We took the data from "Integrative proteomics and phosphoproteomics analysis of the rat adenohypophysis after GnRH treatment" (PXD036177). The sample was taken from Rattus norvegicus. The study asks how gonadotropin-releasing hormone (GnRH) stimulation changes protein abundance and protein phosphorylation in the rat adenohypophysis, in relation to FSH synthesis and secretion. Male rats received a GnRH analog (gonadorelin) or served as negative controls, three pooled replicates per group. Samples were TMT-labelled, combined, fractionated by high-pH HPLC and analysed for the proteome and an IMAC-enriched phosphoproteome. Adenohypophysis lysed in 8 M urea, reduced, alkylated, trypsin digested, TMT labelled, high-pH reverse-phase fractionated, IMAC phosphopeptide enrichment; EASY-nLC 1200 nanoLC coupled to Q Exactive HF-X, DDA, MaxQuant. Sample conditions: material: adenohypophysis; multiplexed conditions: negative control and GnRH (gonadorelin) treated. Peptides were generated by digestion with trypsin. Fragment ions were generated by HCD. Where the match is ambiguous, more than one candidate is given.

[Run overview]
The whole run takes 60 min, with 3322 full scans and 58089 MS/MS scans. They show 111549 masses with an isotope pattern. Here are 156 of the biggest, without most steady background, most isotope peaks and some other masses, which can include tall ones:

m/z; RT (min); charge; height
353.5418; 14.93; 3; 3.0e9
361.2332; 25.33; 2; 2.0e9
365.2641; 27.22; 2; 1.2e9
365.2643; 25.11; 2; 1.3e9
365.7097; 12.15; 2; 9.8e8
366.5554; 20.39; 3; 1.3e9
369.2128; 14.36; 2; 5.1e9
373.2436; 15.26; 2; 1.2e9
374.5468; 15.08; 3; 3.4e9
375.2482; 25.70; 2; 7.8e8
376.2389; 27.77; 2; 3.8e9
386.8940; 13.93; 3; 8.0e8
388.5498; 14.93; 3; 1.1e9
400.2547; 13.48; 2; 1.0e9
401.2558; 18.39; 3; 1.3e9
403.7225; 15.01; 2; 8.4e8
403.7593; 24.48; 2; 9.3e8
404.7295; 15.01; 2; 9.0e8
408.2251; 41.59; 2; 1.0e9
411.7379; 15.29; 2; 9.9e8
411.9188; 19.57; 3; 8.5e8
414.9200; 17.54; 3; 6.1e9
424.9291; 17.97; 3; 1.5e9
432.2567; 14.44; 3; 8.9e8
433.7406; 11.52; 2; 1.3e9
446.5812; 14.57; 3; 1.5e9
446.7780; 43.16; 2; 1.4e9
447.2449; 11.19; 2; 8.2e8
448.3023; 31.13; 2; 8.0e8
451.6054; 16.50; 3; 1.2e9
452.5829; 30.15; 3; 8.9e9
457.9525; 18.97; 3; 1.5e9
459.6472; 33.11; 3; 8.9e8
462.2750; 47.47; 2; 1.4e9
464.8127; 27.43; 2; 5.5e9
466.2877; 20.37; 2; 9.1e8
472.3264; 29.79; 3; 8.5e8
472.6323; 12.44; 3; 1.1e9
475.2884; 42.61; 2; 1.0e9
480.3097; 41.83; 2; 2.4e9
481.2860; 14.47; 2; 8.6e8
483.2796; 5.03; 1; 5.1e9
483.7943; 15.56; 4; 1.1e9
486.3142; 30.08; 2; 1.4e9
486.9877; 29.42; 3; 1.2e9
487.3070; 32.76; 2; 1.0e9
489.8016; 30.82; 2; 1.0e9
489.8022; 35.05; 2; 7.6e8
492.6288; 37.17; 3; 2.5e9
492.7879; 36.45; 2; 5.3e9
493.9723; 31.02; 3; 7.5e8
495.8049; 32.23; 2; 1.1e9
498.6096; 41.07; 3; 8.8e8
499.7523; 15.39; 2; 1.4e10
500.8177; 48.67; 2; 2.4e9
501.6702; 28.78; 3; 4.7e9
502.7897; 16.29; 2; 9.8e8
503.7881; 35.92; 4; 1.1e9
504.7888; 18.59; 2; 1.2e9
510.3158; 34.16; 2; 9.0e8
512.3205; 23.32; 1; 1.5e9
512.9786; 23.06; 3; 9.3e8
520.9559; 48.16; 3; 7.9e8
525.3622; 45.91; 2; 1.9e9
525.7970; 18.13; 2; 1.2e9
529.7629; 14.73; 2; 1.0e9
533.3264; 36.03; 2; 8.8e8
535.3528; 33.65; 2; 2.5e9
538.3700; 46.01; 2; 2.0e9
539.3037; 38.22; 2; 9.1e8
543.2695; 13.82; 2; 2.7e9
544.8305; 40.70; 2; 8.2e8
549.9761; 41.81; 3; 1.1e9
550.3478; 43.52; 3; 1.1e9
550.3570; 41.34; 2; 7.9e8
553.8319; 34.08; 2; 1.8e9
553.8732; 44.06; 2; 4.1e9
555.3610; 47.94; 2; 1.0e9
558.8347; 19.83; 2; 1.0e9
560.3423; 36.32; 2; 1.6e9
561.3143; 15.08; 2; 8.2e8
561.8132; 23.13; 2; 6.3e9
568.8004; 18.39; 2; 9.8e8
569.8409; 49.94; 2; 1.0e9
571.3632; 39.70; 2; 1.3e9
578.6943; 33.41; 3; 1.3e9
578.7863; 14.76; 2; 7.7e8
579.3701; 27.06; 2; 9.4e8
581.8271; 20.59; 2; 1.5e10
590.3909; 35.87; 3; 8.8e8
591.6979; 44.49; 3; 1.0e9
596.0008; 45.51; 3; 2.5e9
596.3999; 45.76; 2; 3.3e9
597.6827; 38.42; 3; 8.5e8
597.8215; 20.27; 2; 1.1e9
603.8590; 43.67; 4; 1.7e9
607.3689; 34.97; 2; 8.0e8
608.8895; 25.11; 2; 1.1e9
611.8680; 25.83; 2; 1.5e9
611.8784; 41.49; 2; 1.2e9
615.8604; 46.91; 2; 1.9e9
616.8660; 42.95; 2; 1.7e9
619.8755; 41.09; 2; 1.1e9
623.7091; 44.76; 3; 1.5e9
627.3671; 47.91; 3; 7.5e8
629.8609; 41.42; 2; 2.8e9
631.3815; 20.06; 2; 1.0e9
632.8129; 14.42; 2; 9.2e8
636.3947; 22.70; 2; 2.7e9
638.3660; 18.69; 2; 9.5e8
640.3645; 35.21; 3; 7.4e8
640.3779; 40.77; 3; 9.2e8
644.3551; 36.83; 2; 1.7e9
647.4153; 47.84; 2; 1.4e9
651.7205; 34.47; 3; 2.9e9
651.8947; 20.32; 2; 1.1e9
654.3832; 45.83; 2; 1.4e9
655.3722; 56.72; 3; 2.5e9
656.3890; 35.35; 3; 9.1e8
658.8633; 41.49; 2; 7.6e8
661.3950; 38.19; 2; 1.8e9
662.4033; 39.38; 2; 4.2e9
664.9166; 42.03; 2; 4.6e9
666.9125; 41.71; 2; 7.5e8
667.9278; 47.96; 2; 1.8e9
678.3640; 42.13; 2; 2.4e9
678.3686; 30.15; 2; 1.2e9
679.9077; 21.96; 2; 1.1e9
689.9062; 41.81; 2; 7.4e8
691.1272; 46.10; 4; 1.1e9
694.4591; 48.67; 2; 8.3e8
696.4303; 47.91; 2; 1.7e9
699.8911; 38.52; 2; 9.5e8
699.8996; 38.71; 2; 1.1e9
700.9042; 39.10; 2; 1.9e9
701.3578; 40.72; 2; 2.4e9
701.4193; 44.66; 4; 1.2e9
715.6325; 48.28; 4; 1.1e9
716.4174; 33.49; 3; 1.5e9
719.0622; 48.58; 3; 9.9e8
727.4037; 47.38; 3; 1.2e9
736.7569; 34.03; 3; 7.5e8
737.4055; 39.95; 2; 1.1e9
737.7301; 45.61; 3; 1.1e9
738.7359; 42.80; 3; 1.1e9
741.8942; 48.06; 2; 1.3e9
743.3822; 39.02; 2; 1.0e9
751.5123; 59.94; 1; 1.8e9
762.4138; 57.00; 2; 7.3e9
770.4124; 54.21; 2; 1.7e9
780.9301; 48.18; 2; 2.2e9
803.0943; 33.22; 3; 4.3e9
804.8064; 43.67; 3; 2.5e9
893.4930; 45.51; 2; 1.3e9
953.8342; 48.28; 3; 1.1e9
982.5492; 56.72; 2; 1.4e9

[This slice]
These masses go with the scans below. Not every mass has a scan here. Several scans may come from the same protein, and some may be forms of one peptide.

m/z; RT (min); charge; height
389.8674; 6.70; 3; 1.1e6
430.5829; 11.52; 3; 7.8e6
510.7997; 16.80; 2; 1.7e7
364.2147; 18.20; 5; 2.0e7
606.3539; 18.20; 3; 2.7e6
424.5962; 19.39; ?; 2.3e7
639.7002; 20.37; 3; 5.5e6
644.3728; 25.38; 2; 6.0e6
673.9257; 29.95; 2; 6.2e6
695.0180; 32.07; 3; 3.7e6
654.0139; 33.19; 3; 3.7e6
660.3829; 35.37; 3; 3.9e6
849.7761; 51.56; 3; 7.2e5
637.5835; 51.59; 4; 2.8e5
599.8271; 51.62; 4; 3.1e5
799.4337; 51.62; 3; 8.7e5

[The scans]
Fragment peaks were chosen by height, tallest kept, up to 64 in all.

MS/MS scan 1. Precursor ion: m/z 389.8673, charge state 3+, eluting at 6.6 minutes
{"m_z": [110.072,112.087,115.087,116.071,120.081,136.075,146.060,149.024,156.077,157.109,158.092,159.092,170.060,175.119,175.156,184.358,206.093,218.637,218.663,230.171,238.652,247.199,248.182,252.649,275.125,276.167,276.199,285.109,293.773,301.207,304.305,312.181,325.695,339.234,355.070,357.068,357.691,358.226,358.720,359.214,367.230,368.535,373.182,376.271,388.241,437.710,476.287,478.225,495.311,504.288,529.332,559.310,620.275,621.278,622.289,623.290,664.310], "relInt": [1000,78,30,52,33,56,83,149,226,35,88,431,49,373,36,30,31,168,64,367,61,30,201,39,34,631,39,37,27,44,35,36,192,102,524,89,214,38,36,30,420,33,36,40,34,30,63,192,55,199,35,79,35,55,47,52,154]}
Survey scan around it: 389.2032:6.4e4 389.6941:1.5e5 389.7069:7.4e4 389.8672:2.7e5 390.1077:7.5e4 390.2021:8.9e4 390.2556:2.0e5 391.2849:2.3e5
Match: (+229.16)-HHWSDTR (prob. 60%)
Ions assigned: imm H (110.072) | y2 (276.167) | imm W (159.092) | b1 (367.230) | y1 (175.119) | whole tag (230.171) | b2 (504.288) | y4 (478.225) | y5 (664.310) | a1 (339.234) | y1-NH3 (158.092) | imm R-NH3 (112.087) | a2 (476.287) | b2++ (252.649) | y3-H2O (373.182) | y1-H2O (157.109) | b5-H2O++ (437.710)

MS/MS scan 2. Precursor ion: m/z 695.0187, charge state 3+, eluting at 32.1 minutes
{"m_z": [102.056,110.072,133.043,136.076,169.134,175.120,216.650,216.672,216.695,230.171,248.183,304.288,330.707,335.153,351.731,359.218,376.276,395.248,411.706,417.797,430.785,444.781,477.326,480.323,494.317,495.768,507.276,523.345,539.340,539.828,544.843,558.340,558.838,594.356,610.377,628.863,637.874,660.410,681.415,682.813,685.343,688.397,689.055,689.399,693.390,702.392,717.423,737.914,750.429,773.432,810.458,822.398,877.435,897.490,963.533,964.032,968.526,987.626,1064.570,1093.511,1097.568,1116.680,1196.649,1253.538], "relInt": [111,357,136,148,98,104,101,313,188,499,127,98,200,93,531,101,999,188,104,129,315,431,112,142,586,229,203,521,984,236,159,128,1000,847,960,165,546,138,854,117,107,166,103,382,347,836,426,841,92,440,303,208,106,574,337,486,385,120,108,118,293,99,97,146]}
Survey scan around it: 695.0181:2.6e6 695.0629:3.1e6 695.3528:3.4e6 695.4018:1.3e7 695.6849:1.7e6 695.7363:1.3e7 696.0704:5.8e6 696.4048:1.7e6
Match: (+229.16)-YNPGSESEC(+57.02)IGHFK(+229.16) (prob. 99%)
Ions assigned: y1 (376.276) | y2 (523.345) | whole tag (230.171) | y4 (717.423) | imm H (110.072) | y6++ (495.768) | b2 (507.276) | y3++ (330.707) | imm Y (136.076) | b9 (1253.538) | y3 (660.410) | imm C(cam) (133.043) | b8 (1093.511) | imm E (102.056) | b6 (877.435) | y4++ (359.218)

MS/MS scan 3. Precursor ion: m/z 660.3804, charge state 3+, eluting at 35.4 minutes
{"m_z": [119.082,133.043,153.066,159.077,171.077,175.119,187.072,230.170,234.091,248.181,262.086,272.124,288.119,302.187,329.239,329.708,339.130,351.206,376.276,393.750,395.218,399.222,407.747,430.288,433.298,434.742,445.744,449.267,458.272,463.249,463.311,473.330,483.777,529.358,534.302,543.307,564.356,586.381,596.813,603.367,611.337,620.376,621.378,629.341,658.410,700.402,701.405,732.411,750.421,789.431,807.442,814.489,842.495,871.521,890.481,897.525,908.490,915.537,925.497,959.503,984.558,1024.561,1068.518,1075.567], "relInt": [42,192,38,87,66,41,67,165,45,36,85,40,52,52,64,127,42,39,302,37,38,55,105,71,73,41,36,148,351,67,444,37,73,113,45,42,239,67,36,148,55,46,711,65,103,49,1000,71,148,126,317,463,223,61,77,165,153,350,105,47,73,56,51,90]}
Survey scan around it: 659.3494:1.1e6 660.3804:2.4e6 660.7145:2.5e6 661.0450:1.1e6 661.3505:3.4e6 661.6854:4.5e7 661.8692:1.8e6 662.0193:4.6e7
Match: (+229.16)-GAPSSPAAGVLPSPQGK(+229.16) (prob. 90%)
Ions assigned: y1 (376.276) | y6 (842.495) | whole tag (230.170) | y4++ (329.708) | b9 (925.497) | y4 (658.410) | y2 (433.298) | b5 (629.341) | b10 (1024.561) | b5-H2O (611.337)

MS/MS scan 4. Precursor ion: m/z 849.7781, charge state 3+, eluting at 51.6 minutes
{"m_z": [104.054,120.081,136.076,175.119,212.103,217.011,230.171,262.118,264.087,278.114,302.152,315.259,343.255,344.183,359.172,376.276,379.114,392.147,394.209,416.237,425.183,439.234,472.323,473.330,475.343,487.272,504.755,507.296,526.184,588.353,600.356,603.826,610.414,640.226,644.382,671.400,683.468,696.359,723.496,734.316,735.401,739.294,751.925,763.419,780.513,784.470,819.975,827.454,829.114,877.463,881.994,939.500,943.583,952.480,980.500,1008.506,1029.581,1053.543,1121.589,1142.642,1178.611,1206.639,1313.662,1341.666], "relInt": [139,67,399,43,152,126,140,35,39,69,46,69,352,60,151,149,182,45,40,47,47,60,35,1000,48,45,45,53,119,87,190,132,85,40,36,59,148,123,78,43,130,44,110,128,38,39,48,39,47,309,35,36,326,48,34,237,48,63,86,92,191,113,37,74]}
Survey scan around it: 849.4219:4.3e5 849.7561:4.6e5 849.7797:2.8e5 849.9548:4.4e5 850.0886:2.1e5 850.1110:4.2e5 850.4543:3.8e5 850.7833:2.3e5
Match: (+229.16)-ADAIYNMIGYPNFIM(+15.99)DPK(+229.16) (prob. 99%)
Ions assigned: y2 (473.330) | imm Y (136.076) | b6 (877.463) | b7 (1008.506) | b9 (1178.611) | b4 (600.356) | internal PN (212.103) | internal PNF (359.172) | y1 (376.276) | whole tag (230.171) | imm M (104.054) | y8++ (603.826) | b5 (763.419) | y8 (1206.639) | y8-CH4SO (1142.642) | y3 (588.353) | b8 (1121.589) | b10 (1341.666) | internal YN (278.114) | imm F (120.081) | b2 (416.237) | internal MIG (302.152) | b3 (487.272) | internal PNFIM(+15.99)D (734.316) | internal NF (262.118)

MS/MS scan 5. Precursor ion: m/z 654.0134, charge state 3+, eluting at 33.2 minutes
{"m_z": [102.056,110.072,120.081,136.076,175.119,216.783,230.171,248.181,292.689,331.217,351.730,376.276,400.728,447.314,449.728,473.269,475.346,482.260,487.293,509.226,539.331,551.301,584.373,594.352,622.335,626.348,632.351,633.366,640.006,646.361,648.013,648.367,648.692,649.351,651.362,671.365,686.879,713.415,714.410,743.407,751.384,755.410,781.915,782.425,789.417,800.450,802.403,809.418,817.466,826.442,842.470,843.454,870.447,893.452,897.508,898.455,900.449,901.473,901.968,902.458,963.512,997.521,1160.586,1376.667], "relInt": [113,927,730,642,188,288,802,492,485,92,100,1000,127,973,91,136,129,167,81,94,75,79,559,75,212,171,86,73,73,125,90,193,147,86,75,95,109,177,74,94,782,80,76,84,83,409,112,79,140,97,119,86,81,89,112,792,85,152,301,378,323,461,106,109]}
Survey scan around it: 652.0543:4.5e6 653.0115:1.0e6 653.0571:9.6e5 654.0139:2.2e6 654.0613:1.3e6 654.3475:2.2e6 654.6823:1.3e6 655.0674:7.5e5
Match: (+229.16)-TYGAEFVYSEHAK(+229.16) (prob. 99%)
Ions assigned: y1 (376.276) | y2 (447.314) | imm H (110.072) | whole tag (230.171) | b6 (898.455) | b5 (751.384) | imm F (120.081) | imm Y (136.076) | y3 (584.373) | y3++ (292.689) | b7 (997.521) | y5 (800.450) | y6 (963.512) | b4 (622.335) | y4 (713.415) | y6++ (482.260) | y5++ (400.728) | imm E (102.056) | b10 (1376.667) | b8 (1160.586) | b1 (331.217) | prec-H2O+++ (648.013) | b3 (551.301)

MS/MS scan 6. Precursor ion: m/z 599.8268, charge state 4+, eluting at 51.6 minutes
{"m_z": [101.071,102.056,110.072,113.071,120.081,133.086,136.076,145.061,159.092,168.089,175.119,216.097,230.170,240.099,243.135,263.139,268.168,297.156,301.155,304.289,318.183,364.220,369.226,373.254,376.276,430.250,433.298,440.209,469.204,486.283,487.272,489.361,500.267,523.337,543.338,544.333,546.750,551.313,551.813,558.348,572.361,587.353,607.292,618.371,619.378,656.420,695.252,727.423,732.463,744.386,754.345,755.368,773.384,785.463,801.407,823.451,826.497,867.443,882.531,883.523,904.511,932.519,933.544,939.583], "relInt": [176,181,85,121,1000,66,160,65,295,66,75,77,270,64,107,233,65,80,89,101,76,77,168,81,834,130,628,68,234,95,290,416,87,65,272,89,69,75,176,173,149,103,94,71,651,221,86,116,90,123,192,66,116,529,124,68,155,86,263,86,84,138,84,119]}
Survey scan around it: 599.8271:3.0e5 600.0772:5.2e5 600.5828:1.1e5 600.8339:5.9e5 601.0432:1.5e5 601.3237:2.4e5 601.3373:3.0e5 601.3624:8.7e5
Match: (+229.16)-AELLEFLESQQENM(+15.99)IK(+229.16) (prob. 90%)
Ions assigned: imm F (120.081) | y1 (376.276) | b5 (785.463) | y2 (489.361) | b3 (543.338) | whole tag (230.170) | b4 (656.420) | imm E (102.056) | imm Q (101.071) | b2 (430.250)

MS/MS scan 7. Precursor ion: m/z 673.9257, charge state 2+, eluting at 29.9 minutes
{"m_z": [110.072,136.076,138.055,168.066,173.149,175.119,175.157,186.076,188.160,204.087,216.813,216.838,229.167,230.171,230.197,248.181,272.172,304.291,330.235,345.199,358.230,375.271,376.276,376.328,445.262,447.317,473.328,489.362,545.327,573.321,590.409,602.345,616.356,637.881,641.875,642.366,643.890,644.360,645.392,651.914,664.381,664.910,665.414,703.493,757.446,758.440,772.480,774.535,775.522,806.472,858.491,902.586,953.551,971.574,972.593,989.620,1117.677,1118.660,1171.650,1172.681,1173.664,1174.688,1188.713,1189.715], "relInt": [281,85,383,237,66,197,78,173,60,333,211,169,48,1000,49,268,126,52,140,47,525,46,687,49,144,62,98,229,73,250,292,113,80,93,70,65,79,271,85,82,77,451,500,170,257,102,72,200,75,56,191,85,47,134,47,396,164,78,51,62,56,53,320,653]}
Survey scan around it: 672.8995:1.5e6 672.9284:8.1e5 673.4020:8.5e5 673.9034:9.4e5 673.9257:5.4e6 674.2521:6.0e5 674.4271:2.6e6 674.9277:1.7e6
Match: (+229.16)-QSQALTLK(+229.16) (prob. 99%)
Ions assigned: whole tag (230.171) | y1 (376.276) | b1 (358.230) | prec-NH3++ (665.414) | y7 (989.620) | y3 (590.409) | b4 (644.360) | b5 (757.446) | b3 (573.321) | y2 (489.362) | y5 (774.535) | b6 (858.491) | y4 (703.493) | b2 (445.262) | a1 (330.235) | b7 (971.574) | y6 (902.586) | a3 (545.327) | y7-NH3 (972.593)

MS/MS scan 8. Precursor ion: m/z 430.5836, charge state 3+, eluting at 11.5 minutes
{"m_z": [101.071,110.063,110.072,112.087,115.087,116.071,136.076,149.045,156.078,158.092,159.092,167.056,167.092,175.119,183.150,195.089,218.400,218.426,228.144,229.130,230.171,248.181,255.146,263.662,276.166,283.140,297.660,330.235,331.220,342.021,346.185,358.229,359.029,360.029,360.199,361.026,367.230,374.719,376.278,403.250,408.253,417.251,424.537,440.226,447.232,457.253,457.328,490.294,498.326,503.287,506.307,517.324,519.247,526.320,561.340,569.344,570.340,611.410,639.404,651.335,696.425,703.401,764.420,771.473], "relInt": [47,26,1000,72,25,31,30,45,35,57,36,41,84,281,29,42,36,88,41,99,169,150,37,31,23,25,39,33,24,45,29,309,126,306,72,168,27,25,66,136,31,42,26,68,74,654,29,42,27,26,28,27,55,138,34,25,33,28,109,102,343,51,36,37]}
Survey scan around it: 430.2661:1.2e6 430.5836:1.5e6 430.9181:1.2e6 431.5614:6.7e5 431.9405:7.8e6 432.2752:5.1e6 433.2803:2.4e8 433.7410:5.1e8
Match: (+229.16)-QPALGHPGQR (prob. 99%)
Ions assigned: imm H (110.072) | y4 (457.253) | b5 (696.425) | b1 (358.229) | y1 (175.119) | whole tag (230.171) | b3 (526.320) | b4 (639.404) | y6 (651.335) | y4++ (229.130) | internal GH-CO (167.092) | y3 (360.199) | imm R-NH3 (112.087) | y4-NH3 (440.226) | y1-NH3 (158.092) | imm Q (101.071) | b6++ (417.251) | internal GH (195.089) | y5++ (297.660) | y7 (764.420) | a1 (330.235) | a4 (611.410) | a3 (498.326) | internal PGQ (283.140)

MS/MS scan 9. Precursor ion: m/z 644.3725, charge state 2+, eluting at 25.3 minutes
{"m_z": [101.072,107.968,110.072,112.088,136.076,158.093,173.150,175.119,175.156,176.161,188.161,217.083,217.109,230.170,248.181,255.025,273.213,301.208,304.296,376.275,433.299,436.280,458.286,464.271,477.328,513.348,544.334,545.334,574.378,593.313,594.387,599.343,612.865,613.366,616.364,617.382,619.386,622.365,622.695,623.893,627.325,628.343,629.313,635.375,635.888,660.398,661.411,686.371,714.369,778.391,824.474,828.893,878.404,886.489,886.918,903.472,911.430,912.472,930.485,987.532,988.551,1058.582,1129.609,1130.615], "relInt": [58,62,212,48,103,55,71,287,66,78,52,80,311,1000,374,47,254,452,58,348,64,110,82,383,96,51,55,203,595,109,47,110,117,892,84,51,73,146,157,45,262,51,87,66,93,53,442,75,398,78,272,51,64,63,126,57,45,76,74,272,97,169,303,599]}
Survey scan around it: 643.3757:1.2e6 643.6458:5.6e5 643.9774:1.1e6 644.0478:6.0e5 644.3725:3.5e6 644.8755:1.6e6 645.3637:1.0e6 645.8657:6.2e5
Match: (+229.16)-AYYSPTK(+229.16) (prob. 99%)
Ions assigned: whole tag (230.170) | y3 (574.378) | b1 (301.208) | y4 (661.411) | b4 (714.369) | b2 (464.271) | y1 (376.275) | y6 (987.532) | y5 (824.474) | a1 (273.213) | a3 (599.343) | a2 (436.280) | imm Y (136.076) | y2 (477.328) | b6 (912.472) | a4 (686.371) | prec-H2O++ (635.375)

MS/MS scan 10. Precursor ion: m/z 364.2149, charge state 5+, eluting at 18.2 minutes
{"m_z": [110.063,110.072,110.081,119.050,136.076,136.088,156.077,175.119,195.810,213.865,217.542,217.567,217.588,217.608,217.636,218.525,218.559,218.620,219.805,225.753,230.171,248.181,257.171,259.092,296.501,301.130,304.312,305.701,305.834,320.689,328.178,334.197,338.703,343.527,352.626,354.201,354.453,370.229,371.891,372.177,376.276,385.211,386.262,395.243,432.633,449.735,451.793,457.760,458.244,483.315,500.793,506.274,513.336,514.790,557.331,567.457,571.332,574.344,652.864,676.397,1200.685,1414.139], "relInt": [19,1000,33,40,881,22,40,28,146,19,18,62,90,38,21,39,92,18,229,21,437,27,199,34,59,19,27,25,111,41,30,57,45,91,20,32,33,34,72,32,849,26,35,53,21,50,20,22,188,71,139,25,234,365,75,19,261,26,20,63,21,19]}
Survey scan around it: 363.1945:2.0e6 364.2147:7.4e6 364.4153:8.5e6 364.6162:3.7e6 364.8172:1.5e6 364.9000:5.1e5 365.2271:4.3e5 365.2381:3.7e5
Match: (+229.16)-RRDEELIYHK(+229.16) (prob. 99%)
Ions assigned: imm H (110.072) | imm Y (136.076) | y1 (376.276) | whole tag (230.171) | b6++ (514.790) | b7++ (571.332) | y2 (513.336) | b3+++ (219.805) | y2++ (257.171) | b5++ (458.244) | b5+++ (305.834) | b6+++ (343.527) | y3 (676.397) | y4++ (395.243) | b5-NH3++ (449.735) | y3++ (338.703) | b3-NH3++ (320.689) | internal EE (259.092) | internal EEL (372.177) | b4-NH3++ (385.211) | b6-NH3++ (506.274) | b8++ (652.864) | internal YH (301.130)

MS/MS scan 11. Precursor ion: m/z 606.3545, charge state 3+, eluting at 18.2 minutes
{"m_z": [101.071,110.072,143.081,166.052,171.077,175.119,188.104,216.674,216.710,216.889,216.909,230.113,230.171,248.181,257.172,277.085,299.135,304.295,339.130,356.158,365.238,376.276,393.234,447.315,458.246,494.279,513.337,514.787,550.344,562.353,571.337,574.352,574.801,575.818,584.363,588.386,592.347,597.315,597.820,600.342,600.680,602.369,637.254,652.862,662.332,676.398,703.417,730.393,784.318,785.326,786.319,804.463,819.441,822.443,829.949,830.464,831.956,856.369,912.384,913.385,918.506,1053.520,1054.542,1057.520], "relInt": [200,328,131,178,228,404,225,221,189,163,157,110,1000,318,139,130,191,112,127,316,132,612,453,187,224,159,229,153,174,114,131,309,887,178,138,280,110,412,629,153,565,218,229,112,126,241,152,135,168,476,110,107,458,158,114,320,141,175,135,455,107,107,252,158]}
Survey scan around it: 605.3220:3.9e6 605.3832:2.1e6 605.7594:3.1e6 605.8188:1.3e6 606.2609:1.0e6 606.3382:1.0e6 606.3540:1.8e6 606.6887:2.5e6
Same neutral mass as scan 10, at another charge and at about the same time. Recurring here: scan 10's b5++, b6++, b8++, y1, y2, y2++ and y3.
Match: (+229.16)-RRDEELIYHK(+229.16) (prob. 99%)
Ions assigned: whole tag (230.171) | y1 (376.276) | prec-NH3+++ (600.680) | imm H (110.072) | y3 (676.398) | y2 (513.337) | b5++ (458.246) | b6++ (514.787) | y2++ (257.172) | b8++ (652.862)

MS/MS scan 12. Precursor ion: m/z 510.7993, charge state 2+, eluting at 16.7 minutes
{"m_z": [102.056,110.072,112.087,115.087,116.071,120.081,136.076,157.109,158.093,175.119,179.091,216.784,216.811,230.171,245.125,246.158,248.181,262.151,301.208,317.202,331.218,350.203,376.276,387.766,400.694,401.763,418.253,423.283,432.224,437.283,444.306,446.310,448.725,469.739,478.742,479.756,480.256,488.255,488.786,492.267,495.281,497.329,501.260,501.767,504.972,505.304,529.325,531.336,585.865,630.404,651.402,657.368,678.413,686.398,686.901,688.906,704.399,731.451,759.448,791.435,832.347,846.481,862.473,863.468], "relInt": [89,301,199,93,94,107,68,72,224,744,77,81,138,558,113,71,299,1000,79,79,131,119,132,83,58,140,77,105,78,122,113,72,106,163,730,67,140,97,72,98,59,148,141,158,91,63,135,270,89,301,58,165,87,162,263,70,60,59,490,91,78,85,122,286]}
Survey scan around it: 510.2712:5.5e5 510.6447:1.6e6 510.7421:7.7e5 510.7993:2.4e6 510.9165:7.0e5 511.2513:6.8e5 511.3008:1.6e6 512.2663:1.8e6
Match: (+229.16)-STLVESR (prob. 99%)
Ions assigned: y2 (262.151) | y1 (175.119) | whole tag (230.171) | b5 (759.448) | b4 (630.404) | b3 (531.336) | y1-NH3 (158.093) | imm R-NH3 (112.087) | y2-NH3 (245.125) | imm E (102.056) | b6 (846.481) | b1 (317.202) | b2 (418.253) | y1-H2O (157.109) | y6 (704.399) | a5 (731.451)

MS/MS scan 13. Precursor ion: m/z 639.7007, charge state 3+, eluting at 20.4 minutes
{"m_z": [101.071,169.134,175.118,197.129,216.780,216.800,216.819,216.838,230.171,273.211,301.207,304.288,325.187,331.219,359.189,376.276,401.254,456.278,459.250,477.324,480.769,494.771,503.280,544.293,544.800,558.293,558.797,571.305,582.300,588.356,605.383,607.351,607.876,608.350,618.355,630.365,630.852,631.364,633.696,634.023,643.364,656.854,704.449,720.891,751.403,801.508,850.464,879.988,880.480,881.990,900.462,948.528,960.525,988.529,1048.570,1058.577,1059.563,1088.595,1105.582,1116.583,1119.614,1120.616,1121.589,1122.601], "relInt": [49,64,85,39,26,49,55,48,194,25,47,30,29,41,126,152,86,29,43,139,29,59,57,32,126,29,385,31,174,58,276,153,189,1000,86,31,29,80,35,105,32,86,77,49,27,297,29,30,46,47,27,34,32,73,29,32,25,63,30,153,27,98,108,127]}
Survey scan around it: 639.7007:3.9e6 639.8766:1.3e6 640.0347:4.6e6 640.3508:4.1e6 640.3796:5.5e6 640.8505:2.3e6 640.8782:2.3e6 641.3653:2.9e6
Match: (+229.16)-SREDLSAQPVQTK(+229.16) (prob. 99%)
Ions assigned: b8++ (558.797) | y5 (801.508) | y3 (605.383) | whole tag (230.171) | b8 (1116.583) | y1 (376.276) | y2 (477.324) | b4++ (359.189) | prec-NH3+++ (634.023) | b10++ (656.854) | y5++ (401.254) | y4 (704.449) | b7 (988.529) | a8 (1088.595) | b7++ (494.771) | y3-NH3 (588.356) | imm Q (101.071) | b11++ (720.891) | b6++ (459.250) | prec-H2O+++ (633.696) | a7 (960.525) | internal QPV (325.187) | b2-NH3 (456.278) | b6-NH3 (900.462)

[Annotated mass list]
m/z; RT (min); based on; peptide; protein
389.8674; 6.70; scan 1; (+229.16)-HHWSDTR (uncertain); Dnajc13, if the peptide is right
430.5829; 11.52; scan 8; (+229.16)-QPALGHPGQR; Tjp1
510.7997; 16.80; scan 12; (+229.16)-STLVESR; Mtor
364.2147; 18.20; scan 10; (+229.16)-RRDEELIYHK(+229.16); Ece1
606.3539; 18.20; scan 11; (+229.16)-RRDEELIYHK(+229.16); Ece1
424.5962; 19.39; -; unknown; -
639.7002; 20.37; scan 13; (+229.16)-SREDLSAQPVQTK(+229.16); Tjp1
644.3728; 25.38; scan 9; (+229.16)-AYYSPTK(+229.16); Ece1
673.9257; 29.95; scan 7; (+229.16)-QSQALTLK(+229.16); Nup188
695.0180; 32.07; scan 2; (+229.16)-YNPGSESEC(+57.02)IGHFK(+229.16); Dnajc13
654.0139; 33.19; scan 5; (+229.16)-TYGAEFVYSEHAK(+229.16); Dnajc13
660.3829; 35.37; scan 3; (+229.16)-GAPSSPAAGVLPSPQGK(+229.16); Nup188
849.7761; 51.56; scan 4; (+229.16)-ADAIYNMIGYPNFIM(+15.99)DPK(+229.16); Ece1
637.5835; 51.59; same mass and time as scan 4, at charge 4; (+229.16)-ADAIYNMIGYPNFIM(+15.99)DPK(+229.16); Ece1
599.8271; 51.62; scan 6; (+229.16)-AELLEFLESQQENM(+15.99)IK(+229.16); Dnajc13
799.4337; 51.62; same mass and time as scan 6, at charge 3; (+229.16)-AELLEFLESQQENM(+15.99)IK(+229.16); Dnajc13

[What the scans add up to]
- Scans 2, 5 and 6: 3 peptides of DnaJ heat shock protein family (Hsp40) member C13 (Dnajc13, A0A8I6AFJ7). These scans cover residues 1658-1673, 1680-1692 and 1770-1783 of its 2251 residues. Scan 1 may belong here too.
- Scans 3 and 7: 2 peptides of Nucleoporin NUP188 (Nup188, F1LRC6). These scans cover residues 117-124 and 1710-1726 of its 1754 residues.
- Scans 4, 9, 10 and 11: 3 peptides of Endothelin-converting enzyme 1 (Ece1, P42893). These scans cover residues 316-325, 489-506 and 559-565 of its 762 residues.
- Scans 8 and 13: 2 peptides of Tight junction protein ZO-1 (Tjp1, A0A0G2K2P5). These scans cover residues 617-629 and 1021-1030 of its 1765 residues.